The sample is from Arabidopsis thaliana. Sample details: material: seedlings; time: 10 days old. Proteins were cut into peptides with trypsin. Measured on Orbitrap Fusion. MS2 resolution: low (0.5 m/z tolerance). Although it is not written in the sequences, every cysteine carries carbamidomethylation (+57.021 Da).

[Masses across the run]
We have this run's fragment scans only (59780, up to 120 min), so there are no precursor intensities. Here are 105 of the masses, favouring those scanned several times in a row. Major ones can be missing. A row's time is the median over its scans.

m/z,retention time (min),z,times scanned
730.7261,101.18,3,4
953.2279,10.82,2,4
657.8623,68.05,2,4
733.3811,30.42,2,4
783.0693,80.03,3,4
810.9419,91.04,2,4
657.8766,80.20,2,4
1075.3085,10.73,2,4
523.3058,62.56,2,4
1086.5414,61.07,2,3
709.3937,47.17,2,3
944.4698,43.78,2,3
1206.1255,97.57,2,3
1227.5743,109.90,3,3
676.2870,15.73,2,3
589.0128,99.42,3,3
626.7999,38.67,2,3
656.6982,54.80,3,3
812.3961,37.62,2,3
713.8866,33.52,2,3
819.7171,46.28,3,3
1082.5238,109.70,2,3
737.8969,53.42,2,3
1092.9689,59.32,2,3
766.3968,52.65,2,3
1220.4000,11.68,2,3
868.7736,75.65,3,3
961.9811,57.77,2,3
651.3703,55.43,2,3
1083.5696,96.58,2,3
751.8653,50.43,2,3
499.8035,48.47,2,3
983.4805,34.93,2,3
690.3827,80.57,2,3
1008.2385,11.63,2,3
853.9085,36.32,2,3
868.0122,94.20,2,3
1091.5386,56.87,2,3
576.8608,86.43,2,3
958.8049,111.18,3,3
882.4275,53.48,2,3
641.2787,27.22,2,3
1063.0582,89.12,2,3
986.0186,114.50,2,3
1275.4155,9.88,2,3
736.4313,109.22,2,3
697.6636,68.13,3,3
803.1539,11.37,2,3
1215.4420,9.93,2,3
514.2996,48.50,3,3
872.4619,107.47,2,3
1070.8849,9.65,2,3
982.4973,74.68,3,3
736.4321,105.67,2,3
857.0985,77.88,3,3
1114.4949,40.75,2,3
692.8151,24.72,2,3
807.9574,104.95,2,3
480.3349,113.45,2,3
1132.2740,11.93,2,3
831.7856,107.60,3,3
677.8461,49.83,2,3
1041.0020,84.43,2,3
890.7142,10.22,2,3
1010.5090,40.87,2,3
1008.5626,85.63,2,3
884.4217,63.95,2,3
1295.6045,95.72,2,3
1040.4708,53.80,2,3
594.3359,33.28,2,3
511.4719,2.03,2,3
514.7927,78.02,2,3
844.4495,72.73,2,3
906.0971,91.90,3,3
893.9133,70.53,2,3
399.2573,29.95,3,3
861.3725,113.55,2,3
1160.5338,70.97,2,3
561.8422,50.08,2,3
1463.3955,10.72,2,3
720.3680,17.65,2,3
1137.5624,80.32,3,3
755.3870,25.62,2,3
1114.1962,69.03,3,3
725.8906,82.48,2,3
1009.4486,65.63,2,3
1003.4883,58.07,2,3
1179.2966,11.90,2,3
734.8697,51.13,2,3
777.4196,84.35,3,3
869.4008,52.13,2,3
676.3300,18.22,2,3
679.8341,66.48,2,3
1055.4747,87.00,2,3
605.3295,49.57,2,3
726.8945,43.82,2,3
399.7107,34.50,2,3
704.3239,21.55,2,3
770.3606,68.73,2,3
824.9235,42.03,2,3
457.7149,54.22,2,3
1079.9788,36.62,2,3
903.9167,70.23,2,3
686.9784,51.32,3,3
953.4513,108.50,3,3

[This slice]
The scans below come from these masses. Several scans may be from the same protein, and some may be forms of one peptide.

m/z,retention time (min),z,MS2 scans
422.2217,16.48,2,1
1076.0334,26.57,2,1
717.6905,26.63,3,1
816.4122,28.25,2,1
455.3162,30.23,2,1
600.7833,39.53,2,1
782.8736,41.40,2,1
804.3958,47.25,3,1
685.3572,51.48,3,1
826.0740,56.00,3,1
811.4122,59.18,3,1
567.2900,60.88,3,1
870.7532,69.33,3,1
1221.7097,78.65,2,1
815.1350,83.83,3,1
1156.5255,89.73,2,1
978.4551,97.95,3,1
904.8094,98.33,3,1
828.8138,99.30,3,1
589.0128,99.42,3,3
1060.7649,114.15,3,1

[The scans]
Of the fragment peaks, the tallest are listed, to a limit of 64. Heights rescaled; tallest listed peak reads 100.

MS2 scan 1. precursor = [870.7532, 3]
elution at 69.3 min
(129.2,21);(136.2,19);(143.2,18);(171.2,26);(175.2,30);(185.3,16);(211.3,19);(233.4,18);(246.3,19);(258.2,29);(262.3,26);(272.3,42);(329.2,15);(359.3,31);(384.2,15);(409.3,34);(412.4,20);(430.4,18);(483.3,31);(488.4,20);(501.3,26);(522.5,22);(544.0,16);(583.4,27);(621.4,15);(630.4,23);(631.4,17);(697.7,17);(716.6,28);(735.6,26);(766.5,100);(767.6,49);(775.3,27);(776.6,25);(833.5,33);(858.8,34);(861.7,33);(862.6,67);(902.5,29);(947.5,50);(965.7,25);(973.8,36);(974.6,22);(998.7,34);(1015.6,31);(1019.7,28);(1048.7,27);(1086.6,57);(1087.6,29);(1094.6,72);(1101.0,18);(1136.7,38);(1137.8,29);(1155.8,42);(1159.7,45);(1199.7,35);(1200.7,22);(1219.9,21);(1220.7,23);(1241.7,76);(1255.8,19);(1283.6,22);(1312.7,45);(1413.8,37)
Identified fragments: 175.2 y1 +R | 262.3 y2 +S | 409.3 y3 +F | 522.5 y4 +L | 766.5 y6 +PF | 965.7 y8 +AQ | 483.3 y8++ | 1136.7 y10 +GN | 1283.6 y11 +M(+15.99) | 902.5 b8 | 1015.6 b9 +L | 1086.6 b10 +A | 544.0 b10++ | 1199.7 b11 +I | 858.8 b16++ | 136.2 imm(Y) | 767.6 y6 13C | 1087.6 b10 13C | 1137.8 y10 13C | 1200.7 b11 13C
Possible peptides:
- YNTHDEAALAIQM(+15.99)GNAQPFLFSR: 99%
Protein: Oligouridylate-binding protein 1A (UBP1A, Q9SYG4)

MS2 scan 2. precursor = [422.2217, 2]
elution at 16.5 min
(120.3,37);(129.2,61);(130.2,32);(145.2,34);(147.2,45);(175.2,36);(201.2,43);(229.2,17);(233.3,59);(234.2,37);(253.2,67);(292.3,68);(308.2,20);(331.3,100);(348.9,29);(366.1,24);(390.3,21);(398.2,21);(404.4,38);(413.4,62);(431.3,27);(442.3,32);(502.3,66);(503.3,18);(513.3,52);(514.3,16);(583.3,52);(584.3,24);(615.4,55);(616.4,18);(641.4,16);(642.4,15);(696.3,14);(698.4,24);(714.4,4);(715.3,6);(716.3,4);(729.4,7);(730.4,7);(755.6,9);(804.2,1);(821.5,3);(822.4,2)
Identified fragments: 147.2 y1 +K | 234.2 y2 +S | 331.3 y3 +P | 583.3 y5 +HD | 292.3 y5++ | 696.3 y6 +L | 348.9 y6++ | 398.2 b3 +FLH | 513.3 b4 +D | 129.2 y1-H2O | 233.3 a2 | 413.4 parent-H2O++ | 514.3 b4 13C | 584.3 y5 13C
Possible peptides:
- FLHDPSK: 98%
Protein: Selenium-binding protein 2 (SBP2, Q93WN0) (or a close relative)

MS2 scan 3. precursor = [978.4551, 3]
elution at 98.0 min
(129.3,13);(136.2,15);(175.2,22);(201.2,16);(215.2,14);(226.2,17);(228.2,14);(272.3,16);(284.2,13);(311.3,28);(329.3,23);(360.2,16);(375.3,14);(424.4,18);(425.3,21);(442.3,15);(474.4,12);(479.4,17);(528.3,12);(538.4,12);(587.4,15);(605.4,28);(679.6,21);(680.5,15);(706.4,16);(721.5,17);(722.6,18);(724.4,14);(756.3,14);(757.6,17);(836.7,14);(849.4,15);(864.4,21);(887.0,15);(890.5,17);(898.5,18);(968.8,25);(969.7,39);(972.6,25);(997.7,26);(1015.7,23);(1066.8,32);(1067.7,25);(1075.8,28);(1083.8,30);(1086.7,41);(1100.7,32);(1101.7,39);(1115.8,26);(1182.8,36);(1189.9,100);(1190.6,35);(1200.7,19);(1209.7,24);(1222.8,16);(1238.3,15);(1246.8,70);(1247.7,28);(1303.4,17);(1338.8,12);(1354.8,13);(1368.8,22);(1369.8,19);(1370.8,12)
Identified fragments: 175.2 y1 +R | 226.2 y3++ +EM(+15.99) | 1209.7 y11 | 605.4 y11++ | 1338.8 y12 +E | 756.3 y14++ +GD | 887.0 y16++ +DF | 1083.8 y19++ +FFV | 1189.9 y21++ +PD | 1246.8 y22++ +N | 1303.4 y23++ +L | 228.2 b3 +GGL | 329.3 b4 +T | 442.3 b5 +L | 311.3 b4-H2O | 424.4 b5-H2O | 538.4 b6-H2O | 898.5 b9-NH3 | 997.7 y9 or b19++ | 972.6 parent-H2O+++
Possible peptides:
- GGLTLNPDFFVDFGDEPDGPALAHEM(+15.99)R: 20%
- GGLTINPDFFVDFGDEPDGPSLAHEMR: 5%
- GGLTLNPDFFVDFGDEPDGP(+15.99)ALAHEMR: 5%
- GGLTLNPDFFVDFGDEPDGPALAH(+15.99)EMR: 5%
- anything else: 65%
Protein: Selenium-binding protein 2 (SBP2, Q93WN0), if the peptide is right

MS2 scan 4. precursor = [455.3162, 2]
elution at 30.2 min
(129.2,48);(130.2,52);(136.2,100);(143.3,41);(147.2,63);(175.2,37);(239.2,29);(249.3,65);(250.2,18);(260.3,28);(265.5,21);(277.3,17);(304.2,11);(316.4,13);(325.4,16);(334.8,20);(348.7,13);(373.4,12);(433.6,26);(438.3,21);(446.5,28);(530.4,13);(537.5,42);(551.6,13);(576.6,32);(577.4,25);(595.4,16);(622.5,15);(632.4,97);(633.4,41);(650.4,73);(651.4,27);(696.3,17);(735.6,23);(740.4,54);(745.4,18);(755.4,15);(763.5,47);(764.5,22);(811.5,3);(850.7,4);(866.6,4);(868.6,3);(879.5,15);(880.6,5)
Identified fragments: 147.2 y1 +K | 260.3 y2 +L | 373.4 y3 +L | 438.3 b4 | 537.5 b5 +V | 650.4 b6 +L | 763.5 b7 +L | 622.5 a6 | 129.2 a1 or y1-H2O | 446.5 parent-H2O++ | 651.4 b6 13C | 764.5 b7 13C
Possible peptides:
- RPALVLLK: 98%
Protein: Protein disulfide isomerase-like 1-3 (PDIL1-3, Q8VX13)

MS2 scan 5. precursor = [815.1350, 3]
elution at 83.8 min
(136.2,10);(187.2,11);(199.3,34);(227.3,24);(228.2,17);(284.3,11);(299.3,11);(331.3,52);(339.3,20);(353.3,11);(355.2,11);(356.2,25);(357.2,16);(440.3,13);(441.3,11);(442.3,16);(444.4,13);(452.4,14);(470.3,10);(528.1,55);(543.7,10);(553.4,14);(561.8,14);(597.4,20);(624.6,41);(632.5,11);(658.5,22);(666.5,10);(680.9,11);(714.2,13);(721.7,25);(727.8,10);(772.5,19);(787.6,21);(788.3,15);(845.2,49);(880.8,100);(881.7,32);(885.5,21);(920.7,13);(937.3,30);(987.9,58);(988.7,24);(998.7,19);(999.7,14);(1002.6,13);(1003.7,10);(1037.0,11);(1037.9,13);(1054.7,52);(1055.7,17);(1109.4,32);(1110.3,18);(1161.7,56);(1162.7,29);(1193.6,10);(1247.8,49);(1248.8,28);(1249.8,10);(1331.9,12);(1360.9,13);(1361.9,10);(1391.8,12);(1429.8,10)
Identified fragments: 331.3 y3 +PSK | 444.4 y4 +L | 658.5 y6 +TL | 1247.8 y11 | 624.6 y11++ | 1360.9 y12 +L | 680.9 y12++ | 787.6 y15++ +GGV | 845.2 y16++ +N(+0.98) | 880.8 y17++ +A | 937.3 y18++ +I | 987.9 y19++ +T | 1109.4 y22++ +GSV | 227.3 b2 +LL | 284.3 b3 +G | 470.3 b5 +SV | 721.7 y13-H2O++ | 353.3 b4-H2O | 452.4 b5-H2O | 553.4 b6-H2O | 666.5 b7-H2O | 199.3 a2 | 442.3 a5 | 1248.8 y11 13C | 1361.9 y12 13C
Possible peptides:
- LLGSVTIAN(+0.98)GGVLPNIHQTLLPSK: 95%
Protein: Probable histone H2AXa (At1g08880, O04848) (or a close relative)

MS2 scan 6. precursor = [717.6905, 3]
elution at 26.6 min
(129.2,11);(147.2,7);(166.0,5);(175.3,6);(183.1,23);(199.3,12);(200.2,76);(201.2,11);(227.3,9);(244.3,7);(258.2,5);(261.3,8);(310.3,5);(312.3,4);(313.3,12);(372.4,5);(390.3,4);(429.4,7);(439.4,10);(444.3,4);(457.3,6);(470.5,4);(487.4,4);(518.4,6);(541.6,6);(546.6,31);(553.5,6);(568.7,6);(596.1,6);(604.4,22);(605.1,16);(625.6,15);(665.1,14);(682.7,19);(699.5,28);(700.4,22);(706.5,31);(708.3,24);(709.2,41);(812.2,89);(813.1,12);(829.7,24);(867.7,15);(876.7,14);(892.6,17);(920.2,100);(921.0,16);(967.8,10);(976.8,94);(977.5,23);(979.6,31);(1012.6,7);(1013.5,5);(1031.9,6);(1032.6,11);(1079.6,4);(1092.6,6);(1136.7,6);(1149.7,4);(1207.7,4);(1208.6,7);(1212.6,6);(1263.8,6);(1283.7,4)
Identified fragments: 147.2 y1 +K | 261.3 y2 +N | 390.3 y3 +E | 518.4 y4 +K | 1012.6 y8 | 1212.6 y10 +AE | 1283.7 y11 +A | 812.2 y14++ +PEL | 876.7 y15++ +E | 920.2 y16++ +S | 976.8 y17++ +I | 200.2 b2 +AQ | 313.3 b3 +I | 470.5 b9++ | 129.2 y1-H2O | 244.3 y2-NH3 | 867.7 y15-H2O++ | 183.1 b2-NH3 | 1013.5 y8 13C
Possible peptides:
- AQISEPELAAEHEEVKENK: 99%
Protein: Dehydrin COR47 (COR47, P31168)

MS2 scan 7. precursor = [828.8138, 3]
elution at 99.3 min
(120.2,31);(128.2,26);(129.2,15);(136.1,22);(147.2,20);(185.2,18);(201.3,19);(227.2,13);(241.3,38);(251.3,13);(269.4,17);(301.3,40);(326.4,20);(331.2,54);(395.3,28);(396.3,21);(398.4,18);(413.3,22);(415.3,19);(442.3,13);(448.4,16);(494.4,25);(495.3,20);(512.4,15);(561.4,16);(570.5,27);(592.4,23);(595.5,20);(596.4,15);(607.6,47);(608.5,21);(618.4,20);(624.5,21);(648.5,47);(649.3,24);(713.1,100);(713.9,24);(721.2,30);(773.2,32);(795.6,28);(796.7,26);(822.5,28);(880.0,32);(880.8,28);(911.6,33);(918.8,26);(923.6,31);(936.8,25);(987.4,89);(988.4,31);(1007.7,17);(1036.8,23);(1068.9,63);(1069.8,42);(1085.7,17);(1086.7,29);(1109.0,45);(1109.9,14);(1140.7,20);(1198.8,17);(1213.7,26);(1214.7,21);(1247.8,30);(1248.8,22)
Relative to scan 5, this peptide measures about 41.04 Da heavier. The peaks in common include that scan's y3, y11, y11++, y18++, y19++ and y22++.
Identified fragments: 147.2 y1 +K | 331.2 y3 +PS | 923.6 y8 | 1247.8 y11 +PNI | 624.5 y11++ | 880.0 y17++ | 936.8 y18++ +I | 987.4 y19++ +T | 1109.0 y22++ +GSV | 269.4 b2 +(+42.01)-LL | 326.4 b3 +G | 413.3 b4 +S | 512.4 b5 +V | 911.6 b9 | 251.3 b2-H2O | 395.3 b4-H2O | 494.4 b5-H2O | 595.5 b6-H2O | 1068.9 b21-H2O++ | 128.2 a1 | 241.3 a2 | 1036.8 y20++ or y9 | 1248.8 y11 13C
Possible peptides:
- (+42.01)-LLGSVTIANGGVLPNIHQTLLPSK: 80%
- anything else: 20%
Protein: Probable histone H2AXa (At1g08880, O04848) (or a close relative), if the peptide is right

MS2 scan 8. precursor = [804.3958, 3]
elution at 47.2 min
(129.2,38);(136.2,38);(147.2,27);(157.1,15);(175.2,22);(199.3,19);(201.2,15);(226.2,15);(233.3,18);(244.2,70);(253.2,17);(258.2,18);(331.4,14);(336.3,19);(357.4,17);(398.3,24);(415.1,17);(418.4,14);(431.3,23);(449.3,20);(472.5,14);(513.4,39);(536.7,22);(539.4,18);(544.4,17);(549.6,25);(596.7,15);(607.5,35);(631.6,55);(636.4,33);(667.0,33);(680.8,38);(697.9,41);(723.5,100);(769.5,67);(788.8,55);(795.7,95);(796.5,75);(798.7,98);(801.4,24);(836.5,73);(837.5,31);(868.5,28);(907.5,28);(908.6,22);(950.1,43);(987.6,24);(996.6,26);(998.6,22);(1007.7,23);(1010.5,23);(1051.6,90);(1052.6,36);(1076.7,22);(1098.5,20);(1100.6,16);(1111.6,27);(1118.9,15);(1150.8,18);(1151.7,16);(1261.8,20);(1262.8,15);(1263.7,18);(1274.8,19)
Identified fragments: 175.2 y1 +R | 636.4 y5 | 723.5 y6 +S | 836.5 y7 +L | 907.5 y8 +A | 1051.6 y10 +GS | 950.1 y18++ | 1007.7 y19++ +D | 398.3 b3 +FLH | 513.4 b4 +D | 1098.5 b10 | 1261.8 b11 +Y | 631.6 b11++ | 680.8 b12++ +V | 788.8 b15++ +GSA | 157.1 y1-H2O | 998.6 y19-H2O++ | 233.3 a2 | 798.7 parent-H2O+++ | 136.2 imm(Y) | 837.5 y7 13C | 1052.6 y10 13C | 1262.8 b11 13C
Possible peptides:
- FLHDPSKDTGYVGSALSSNM(+15.99)IR: 99%
Protein: Selenium-binding protein 2 (SBP2, Q93WN0)

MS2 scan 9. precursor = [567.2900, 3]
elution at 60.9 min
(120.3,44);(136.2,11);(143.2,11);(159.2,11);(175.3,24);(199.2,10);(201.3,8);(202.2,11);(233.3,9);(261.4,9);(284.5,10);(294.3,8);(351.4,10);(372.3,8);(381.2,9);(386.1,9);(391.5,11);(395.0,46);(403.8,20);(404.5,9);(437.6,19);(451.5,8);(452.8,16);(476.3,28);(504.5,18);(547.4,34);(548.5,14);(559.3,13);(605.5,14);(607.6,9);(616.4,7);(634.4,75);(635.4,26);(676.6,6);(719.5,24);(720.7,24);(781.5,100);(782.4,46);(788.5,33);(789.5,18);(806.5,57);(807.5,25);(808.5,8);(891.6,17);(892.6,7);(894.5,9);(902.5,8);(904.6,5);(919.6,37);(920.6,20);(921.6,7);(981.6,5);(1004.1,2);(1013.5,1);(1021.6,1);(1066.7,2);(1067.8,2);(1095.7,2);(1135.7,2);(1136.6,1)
Identified fragments: 175.3 y1 +R | 476.3 y3 +WD | 547.4 y4 +A | 634.4 y5 +S | 781.5 y6 +F | 391.5 y6++ | 894.5 y7 +L | 981.6 y8 +S | 1095.7 y9 +N | 504.5 b4 | 605.5 b5 +T | 719.5 b6 +N | 806.5 b7 +S | 403.8 b7++ | 919.6 b8 +L | 1066.7 b9 +F | 616.4 y5-H2O | 788.5 b7-H2O | 395.0 b7-H2O++ | 902.5 b8-NH3 | 451.5 b8-H2O++ | 1135.7 b10-H2O | 120.3 imm(F) | 136.2 imm(Y) | 159.2 imm(W) | 635.4 y5 13C | 782.4 y6 13C | 789.5 b7-H2O 13C | 807.5 b7 13C | 920.6 b8 13C | 1067.8 b9 13C | 1136.6 b10-H2O 13C
Possible peptides:
- RLYATNSLFSAWDR: 99%
Protein: Selenium-binding protein 2 (SBP2, Q93WN0) (or a close relative)

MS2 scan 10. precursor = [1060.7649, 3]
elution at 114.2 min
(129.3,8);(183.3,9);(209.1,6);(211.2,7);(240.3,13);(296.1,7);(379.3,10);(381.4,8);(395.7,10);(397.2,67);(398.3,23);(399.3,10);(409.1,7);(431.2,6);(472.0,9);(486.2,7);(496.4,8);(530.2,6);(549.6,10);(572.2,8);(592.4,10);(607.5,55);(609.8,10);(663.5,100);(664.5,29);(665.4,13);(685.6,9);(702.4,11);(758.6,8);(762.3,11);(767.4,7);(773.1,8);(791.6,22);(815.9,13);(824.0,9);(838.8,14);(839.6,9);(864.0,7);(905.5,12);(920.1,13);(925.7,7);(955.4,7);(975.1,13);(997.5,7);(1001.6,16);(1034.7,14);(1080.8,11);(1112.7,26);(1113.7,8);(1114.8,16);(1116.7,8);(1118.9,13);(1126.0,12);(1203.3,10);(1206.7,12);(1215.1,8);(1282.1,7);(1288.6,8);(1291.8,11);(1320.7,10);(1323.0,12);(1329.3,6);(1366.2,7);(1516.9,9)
Identified fragments: no ion series assigned
Possible peptides: none found

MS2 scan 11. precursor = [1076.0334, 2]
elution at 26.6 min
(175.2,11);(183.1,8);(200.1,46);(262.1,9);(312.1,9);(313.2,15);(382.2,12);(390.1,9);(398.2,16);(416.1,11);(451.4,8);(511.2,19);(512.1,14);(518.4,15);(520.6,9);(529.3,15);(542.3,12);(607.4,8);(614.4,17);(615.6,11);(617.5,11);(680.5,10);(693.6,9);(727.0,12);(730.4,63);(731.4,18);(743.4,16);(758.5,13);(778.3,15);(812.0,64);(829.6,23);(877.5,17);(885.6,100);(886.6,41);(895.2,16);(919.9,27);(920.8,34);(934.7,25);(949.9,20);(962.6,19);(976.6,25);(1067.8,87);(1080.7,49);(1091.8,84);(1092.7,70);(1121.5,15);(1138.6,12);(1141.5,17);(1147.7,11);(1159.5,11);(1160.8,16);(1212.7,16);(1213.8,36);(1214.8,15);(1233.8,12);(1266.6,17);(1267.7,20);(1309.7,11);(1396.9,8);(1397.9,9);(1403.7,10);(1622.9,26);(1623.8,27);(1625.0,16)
The same neutral mass as scan 6, at another charge and at about the same time. Recurring here: that scan's b2, b3, y3, y4, y10, y14++, y16++ and y17++.
Identified fragments: 390.1 y3 +ENK | 518.4 y4 +K | 617.5 y5 +V | 1141.5 y9 | 1212.7 y10 +A | 1396.9 y12 +LA | 1622.9 y14 +PE | 812.0 y14++ | 919.9 y16++ +SE | 976.6 y17++ +I | 200.1 b2 +AQ | 313.2 b3 +I | 529.3 b5 +SE | 1266.6 y11-NH3 | 183.1 b2-NH3 | 382.2 b4-H2O | 511.2 b5-H2O | 1121.5 b11-H2O | 1397.9 y12 13C | 1623.8 y14 13C
Possible peptides:
- AQISEPELAAEHEEVKENK: 99%
Protein: Dehydrin COR47 (COR47, P31168)

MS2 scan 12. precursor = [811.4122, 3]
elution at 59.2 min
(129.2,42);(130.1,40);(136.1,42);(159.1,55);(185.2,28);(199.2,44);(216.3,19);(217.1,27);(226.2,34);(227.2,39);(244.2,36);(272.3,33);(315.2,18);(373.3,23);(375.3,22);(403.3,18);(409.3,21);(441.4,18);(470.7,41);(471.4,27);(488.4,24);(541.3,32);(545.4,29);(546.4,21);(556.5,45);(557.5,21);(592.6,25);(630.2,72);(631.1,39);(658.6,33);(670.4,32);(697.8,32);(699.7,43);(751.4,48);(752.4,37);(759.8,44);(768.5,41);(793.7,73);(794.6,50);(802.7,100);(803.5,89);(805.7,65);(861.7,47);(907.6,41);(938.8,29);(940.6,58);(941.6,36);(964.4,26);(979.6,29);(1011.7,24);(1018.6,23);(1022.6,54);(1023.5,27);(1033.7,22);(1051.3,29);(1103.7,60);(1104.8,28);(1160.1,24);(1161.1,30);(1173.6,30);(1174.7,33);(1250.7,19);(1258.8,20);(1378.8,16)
Identified fragments: 375.3 y3 +SIR | 940.6 y8 | 1011.7 y9 +A | 1174.7 y10 +Y | 441.4 y11+++ +F | 1103.7 y18++ | 1160.1 y19++ +L | 227.2 b2 +IL | 556.5 b9++ | 1258.8 b10 +F | 630.2 b10++ | 199.2 a2 | 805.7 parent-H2O+++ | 136.1 imm(Y) | 941.6 y8 13C
Possible peptides:
- ILEQDIRDQFYAHGEIESIR: 90%
Protein: Zinc finger CCCH domain-containing protein 4 (At1g07360, Q9LNV5)

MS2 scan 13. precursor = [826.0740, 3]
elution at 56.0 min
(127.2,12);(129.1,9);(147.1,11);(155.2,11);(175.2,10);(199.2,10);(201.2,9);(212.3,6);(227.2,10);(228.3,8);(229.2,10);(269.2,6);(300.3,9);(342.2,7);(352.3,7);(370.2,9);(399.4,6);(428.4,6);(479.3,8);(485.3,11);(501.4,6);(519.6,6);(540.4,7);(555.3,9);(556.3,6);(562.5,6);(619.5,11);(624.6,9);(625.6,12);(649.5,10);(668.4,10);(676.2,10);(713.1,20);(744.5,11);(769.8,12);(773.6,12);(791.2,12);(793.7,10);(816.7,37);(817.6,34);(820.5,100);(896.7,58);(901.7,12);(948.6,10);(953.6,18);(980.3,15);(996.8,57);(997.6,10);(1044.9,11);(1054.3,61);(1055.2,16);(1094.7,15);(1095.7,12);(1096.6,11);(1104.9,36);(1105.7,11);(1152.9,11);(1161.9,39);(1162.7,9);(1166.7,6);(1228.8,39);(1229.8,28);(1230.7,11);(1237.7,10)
Identified fragments: 147.1 y1 +K | 479.3 y5 | 649.5 y7 +AV | 1166.7 y11 | 1237.7 y12 +A | 619.5 y12++ | 676.2 y13++ +I | 896.7 y18++ | 996.8 y20++ +SL | 1054.3 y21++ +D | 1104.9 y22++ +T | 1161.9 y23++ +N | 155.2 b2 +GP | 269.2 b3 +N | 370.2 b4 +T | 485.3 b5 +D | 129.1 y1-H2O | 352.3 b4-H2O | 127.2 a2 | 342.2 a4
Possible peptides:
- GPNTDSLADALAIAQHHDAVSGTSK: 99%
Protein: Probable alpha-mannosidase At5g13980 (At5g13980, Q8LPJ3)

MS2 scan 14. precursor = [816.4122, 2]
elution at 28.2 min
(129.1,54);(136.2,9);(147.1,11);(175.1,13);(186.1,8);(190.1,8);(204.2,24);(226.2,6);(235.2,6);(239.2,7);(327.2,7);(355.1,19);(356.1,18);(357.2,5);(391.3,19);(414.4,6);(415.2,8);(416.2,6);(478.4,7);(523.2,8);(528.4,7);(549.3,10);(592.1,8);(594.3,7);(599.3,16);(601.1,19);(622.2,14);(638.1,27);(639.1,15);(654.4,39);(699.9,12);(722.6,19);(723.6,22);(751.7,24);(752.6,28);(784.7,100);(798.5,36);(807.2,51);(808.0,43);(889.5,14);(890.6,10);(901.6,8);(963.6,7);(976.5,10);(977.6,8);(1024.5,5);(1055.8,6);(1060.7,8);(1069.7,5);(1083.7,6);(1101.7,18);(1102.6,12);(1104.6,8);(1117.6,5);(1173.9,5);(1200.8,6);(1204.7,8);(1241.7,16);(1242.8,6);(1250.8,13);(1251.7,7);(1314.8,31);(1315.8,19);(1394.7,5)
Identified fragments: 147.1 y1 +K | 391.3 y3 +PM(+15.99) | 478.4 y4 +S | 549.3 y5 +A | 889.5 y9 | 976.5 y10 +S | 1104.6 y11 +Q | 1314.8 y13 +PI | 190.1 b1 +(+42.01)-M(+15.99) | 415.2 b3 +KP | 528.4 b4 +I | 1083.7 b10 | 1241.7 b12 +AS | 129.1 y1-H2O | 1200.8 y12-NH3 | 807.2 parent-H2O++ | 890.6 y9 13C | 977.6 y10 13C | 1242.8 b12 13C | 1315.8 y13 13C
Possible peptides:
- (+42.01)-M(+15.99)KPIQSPSGVASPM(+15.99)K: 99%
Protein: Mitogen-activated protein kinase kinase 5 (MKK5, Q8RXG3)

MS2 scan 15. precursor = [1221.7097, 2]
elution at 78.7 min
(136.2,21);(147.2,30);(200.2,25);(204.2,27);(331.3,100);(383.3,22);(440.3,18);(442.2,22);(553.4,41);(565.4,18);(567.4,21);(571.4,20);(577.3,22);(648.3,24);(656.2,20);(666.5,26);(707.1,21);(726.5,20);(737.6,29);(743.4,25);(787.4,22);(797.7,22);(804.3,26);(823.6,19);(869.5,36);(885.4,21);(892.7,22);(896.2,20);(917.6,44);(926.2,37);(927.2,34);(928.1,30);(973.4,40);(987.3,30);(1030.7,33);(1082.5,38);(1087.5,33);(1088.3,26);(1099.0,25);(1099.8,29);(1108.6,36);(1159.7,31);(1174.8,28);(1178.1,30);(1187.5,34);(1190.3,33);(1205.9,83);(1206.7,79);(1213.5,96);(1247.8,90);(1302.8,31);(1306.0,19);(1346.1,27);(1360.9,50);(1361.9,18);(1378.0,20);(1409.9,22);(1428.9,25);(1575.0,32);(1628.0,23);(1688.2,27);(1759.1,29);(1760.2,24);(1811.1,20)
Against scan 5, the neutral mass is about 0.98 Da lighter. Recurring here: that scan's y3, y11, y12 and y15++.
Identified fragments: 147.2 y1 +K | 331.3 y3 +PS | 1247.8 y11 | 1360.9 y12 +L | 787.4 y15++ +GGV | 1688.2 y16 +N | 1759.1 y17 +A | 987.3 y19++ +TI | 1108.6 y22++ +GSV | 571.4 b6 | 869.5 b9 +IAN | 1099.8 y22-H2O++ | 553.4 b6-H2O | 666.5 b7-H2O | 737.6 b8-H2O | 1361.9 y12 13C | 1760.2 y17 13C
Possible peptides:
- LLGSVTIANGGVLPNIHQTLLPSK: 98%
Protein: Probable histone H2AXa (At1g08880, O04848) (or a close relative)

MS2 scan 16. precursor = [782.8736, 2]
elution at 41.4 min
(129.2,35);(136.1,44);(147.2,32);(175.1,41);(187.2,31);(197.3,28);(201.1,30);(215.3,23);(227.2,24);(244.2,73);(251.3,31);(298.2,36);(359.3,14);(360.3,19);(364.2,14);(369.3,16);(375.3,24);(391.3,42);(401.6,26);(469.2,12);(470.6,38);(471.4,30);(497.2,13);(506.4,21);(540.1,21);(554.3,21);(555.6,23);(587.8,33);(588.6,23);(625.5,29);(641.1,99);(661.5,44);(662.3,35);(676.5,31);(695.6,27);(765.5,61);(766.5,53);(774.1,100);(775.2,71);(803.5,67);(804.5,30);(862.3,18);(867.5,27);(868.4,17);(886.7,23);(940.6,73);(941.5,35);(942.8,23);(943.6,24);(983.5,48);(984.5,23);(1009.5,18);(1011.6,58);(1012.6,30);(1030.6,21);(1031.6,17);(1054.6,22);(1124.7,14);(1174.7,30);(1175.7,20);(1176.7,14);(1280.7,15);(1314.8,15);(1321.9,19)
Against scan 12, the neutral mass is about 867.48 Da lighter. Recurring here: scan 12's y3, y8, y9 and y10. Shifted by that mass: scan 12's b10 to 391.3 (b3 here).
Identified fragments: 175.1 y1 +R | 375.3 y3 +SI | 803.5 y7 | 940.6 y8 +H | 1011.6 y9 +A | 506.4 y9++ | 1174.7 y10 +Y | 587.8 y10++ | 661.5 y11++ +F | 244.2 b2 +DQ | 391.3 b3 +F | 554.3 b4 +Y | 625.5 b5 +A | 227.2 b2-NH3 | 774.1 parent-H2O++ | 136.1 imm(Y) | 804.5 y7 13C | 941.5 y8 13C | 1012.6 y9 13C | 1175.7 y10 13C
Possible peptides:
- DQFYAHGEIESIR: 99%
Protein: Zinc finger CCCH domain-containing protein 4 (At1g07360, Q9LNV5) (or a close relative)

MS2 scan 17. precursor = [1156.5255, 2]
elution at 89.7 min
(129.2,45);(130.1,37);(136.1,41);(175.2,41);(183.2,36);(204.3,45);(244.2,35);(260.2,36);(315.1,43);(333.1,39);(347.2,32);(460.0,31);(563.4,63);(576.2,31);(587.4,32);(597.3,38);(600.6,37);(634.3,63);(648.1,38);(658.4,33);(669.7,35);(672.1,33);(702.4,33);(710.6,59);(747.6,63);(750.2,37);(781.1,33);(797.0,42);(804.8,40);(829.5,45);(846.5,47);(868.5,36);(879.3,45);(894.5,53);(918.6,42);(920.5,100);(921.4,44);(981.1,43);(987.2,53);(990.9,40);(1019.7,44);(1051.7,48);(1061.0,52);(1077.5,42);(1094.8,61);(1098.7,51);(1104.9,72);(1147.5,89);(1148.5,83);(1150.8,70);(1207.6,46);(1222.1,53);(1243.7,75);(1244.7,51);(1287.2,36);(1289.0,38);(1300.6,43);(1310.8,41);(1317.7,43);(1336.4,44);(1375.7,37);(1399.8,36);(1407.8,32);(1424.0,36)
Identified fragments: 563.4 y5 | 634.3 y6 +A | 747.6 y7 +L | 894.5 y8 +F | 1207.6 y11 +ELA | 244.2 b2 +EN | 315.1 b3 +A | 129.2 y1-H2O | 1147.5 parent-H2O++
Possible peptides:
- ENASSGSDLDEELAFLAAEESK: 90%
Protein: Protein disulfide isomerase-like 1-3 (PDIL1-3, Q8VX13)

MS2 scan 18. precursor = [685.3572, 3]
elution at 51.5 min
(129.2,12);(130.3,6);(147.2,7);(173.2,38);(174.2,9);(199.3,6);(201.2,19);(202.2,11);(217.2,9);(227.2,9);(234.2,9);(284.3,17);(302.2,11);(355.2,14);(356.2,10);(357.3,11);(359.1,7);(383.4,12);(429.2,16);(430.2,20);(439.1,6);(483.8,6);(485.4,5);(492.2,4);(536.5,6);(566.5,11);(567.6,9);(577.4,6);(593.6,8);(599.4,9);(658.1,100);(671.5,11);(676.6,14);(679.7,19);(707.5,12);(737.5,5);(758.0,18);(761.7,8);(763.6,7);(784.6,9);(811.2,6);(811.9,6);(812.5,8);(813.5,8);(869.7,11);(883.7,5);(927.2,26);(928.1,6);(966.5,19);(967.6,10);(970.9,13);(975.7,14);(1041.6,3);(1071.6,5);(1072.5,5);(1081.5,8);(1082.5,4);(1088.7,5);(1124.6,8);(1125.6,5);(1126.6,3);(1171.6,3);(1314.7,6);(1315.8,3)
Identified fragments: 147.2 y1 +K | 357.3 y3 +PL | 485.4 y4 +K | 671.5 y6 +SV | 784.6 y7 +I | 883.7 y8 +V | 492.2 y9++ +V | 761.7 y13++ | 811.9 y14++ +T | 869.7 y15++ +D | 927.2 y16++ +D | 970.9 y17++ +S | 1171.6 b10 | 599.4 b16+++ | 129.2 y1-H2O | 566.5 y5-H2O | 577.4 b10-H2O++ | 679.7 parent-H2O+++
Possible peptides:
- NSDDTWSHEVVISVKPLK: 99%
Protein: Selenium-binding protein 2 (SBP2, Q93WN0)

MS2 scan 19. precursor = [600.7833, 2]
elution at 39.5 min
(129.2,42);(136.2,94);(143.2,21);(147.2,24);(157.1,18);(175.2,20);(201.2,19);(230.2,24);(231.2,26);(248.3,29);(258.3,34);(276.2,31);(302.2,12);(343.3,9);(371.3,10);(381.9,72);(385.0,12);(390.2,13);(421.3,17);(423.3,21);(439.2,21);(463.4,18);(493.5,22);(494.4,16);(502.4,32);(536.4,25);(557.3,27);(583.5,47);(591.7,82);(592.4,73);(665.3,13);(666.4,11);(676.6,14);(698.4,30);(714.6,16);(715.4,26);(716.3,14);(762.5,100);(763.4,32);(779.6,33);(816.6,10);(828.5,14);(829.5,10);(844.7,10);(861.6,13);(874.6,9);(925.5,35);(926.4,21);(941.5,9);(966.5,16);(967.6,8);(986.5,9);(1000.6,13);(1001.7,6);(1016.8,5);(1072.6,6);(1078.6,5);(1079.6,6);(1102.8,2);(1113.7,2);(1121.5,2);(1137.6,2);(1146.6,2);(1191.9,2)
Identified fragments: 147.2 y1 +K | 423.3 y3 +M(+15.99)E | 762.5 y6 +PEI | 381.9 y6++ | 463.4 y7++ +Y | 1072.6 y8 +F | 439.2 b3 +QFY | 129.2 y1-H2O | 421.3 b3-H2O | 248.3 a2 | 258.3 b2-H2O or y2-H2O | 276.2 y2 or b2 | 536.4 y4 or b4 | 665.3 y5 or b5 | 925.5 y7 or b7 | 591.7 parent-H2O++ | 136.2 imm(Y) | 763.4 y6 13C
Possible peptides:
- QFYPEIM(+15.99)EK: 99%
Protein: Selenium-binding protein 2 (SBP2, Q93WN0) (or a close relative)

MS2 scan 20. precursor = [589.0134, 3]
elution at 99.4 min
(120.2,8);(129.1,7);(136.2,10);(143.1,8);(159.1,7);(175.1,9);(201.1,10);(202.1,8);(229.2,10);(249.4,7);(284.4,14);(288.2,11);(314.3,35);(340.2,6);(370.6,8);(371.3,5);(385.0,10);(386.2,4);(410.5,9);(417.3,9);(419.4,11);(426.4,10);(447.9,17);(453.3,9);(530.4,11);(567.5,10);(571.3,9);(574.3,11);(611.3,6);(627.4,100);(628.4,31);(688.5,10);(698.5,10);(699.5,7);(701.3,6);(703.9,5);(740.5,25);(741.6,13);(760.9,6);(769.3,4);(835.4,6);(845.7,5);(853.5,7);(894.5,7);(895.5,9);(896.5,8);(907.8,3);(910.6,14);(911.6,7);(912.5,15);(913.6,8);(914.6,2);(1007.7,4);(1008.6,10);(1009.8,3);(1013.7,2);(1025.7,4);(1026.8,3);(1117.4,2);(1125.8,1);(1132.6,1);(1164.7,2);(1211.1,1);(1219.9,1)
Identified fragments: 175.1 y1 +R | 288.2 y2 +I | 417.3 y3 +E | 530.4 y4 +L | 627.4 y5 +P | 314.3 y5++ | 740.5 y6 +L | 853.5 y7 +L | 910.6 y8 +G | 1125.8 y10 +NT | 912.5 b9 | 1025.7 b10 +L | 453.3 b4-NH3 | 419.4 b8-H2O++ | 894.5 b9-H2O | 895.5 b9-NH3 | 447.9 b9-H2O++ | 1008.6 b10-NH3 | 628.4 y5 13C | 741.6 y6 13C | 911.6 y8 13C | 913.6 b9 13C | 1009.8 b10-NH3 13C | 1026.8 b10 13C
Possible peptides:
- QIIDLGNTGLLPLEIR: 99%
Protein: Selenium-binding protein 2 (SBP2, Q93WN0)

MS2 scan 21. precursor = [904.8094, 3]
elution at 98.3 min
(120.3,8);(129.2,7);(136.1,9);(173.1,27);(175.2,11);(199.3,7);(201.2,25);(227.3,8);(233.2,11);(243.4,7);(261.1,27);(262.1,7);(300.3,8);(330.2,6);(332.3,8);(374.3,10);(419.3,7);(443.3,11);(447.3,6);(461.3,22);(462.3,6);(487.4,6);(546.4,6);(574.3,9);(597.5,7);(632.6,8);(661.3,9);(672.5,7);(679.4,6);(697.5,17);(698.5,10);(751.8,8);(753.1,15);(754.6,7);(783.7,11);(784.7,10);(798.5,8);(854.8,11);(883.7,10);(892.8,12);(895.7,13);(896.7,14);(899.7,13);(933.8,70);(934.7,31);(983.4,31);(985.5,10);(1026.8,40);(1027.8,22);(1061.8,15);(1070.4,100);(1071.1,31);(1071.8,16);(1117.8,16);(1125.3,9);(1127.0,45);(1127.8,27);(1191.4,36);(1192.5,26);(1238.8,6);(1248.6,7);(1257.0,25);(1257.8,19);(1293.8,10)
Identified fragments: 175.2 y1 +R | 487.4 y5 | 697.5 y7 +PL | 883.7 y8 +W | 1293.8 y12 | 754.6 y14++ +TL | 854.8 y16++ +LS | 933.8 y18++ +GT | 983.4 y19++ +V | 1026.8 y20++ +S | 1070.4 y21++ +S | 1127.0 y22++ +L | 1191.4 y23++ +E | 1257.0 y24++ +M | 201.2 b2 +SI | 332.3 b3 +M | 461.3 b4 +E | 574.3 b5 +L | 661.3 b6 +S | 1117.8 y22-H2O++ | 443.3 b4-H2O | 173.1 a2 | 546.4 a5 | 462.3 b4 13C | 698.5 y7 13C
Possible peptides:
- SIMELSSVGTLSTLTHDGWPLGVGVR: 99%
Protein: Glutamyl-tRNA reductase-binding protein, chloroplastic (GLUTRBP, Q9LU39)

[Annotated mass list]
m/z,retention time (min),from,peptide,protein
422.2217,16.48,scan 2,FLHDPSK,SBP2 (or a close relative)
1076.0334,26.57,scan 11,AQISEPELAAEHEEVKENK,COR47
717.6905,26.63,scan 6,AQISEPELAAEHEEVKENK,COR47
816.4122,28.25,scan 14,(+42.01)-M(+15.99)KPIQSPSGVASPM(+15.99)K,MKK5
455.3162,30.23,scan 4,RPALVLLK,PDIL1-3
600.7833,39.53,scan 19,QFYPEIM(+15.99)EK,SBP2 (or a close relative)
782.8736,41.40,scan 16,DQFYAHGEIESIR,At1g07360 (or a close relative)
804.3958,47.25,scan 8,FLHDPSKDTGYVGSALSSNM(+15.99)IR,SBP2
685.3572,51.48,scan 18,NSDDTWSHEVVISVKPLK,SBP2
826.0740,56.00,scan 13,GPNTDSLADALAIAQHHDAVSGTSK,At5g13980
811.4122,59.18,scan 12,ILEQDIRDQFYAHGEIESIR,At1g07360
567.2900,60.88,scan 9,RLYATNSLFSAWDR,SBP2 (or a close relative)
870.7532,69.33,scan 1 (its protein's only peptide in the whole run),YNTHDEAALAIQM(+15.99)GNAQPFLFSR,UBP1A (rests on one peptide)
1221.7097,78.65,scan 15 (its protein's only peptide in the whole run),LLGSVTIANGGVLPNIHQTLLPSK,At1g08880 (or a close relative) (rests on one peptide)
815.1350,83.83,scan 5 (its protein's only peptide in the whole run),LLGSVTIAN(+0.98)GGVLPNIHQTLLPSK,At1g08880 (or a close relative) (rests on one peptide)
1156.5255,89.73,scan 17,ENASSGSDLDEELAFLAAEESK,PDIL1-3
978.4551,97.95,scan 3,GGLTLNPDFFVDFGDEPDGPALAHEM(+15.99)R (only a guess),"SBP2, if the peptide is right"
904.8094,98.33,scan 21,SIMELSSVGTLSTLTHDGWPLGVGVR,GLUTRBP
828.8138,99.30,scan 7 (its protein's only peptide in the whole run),(+42.01)-LLGSVTIANGGVLPNIHQTLLPSK (uncertain),"At1g08880 (or a close relative), if the peptide is right (rests on one peptide)"
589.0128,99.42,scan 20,QIIDLGNTGLLPLEIR,SBP2
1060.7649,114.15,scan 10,unknown,-

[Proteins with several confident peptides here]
- Scans 2, 8, 9, 18, 19 and 20: 6 peptides of Selenium-binding protein 2 (SBP2, Q93WN0). These scans cover residues 254-291, 295-312 and 413-435 of its 487 residues. 3 of the peptides could also come from a close relative. Scan 3 may belong here too.
- Scans 4 and 17: 2 peptides of Protein disulfide isomerase-like 1-3 (PDIL1-3, Q8VX13). These scans cover residues 26-47 and 274-281 of its 579 residues.
- Scans 12 and 16: 2 peptides of Zinc finger CCCH domain-containing protein 4 (At1g07360, Q9LNV5). These scans cover residues 239-258 of its 481 residues. 1 of the peptides could also come from a close relative.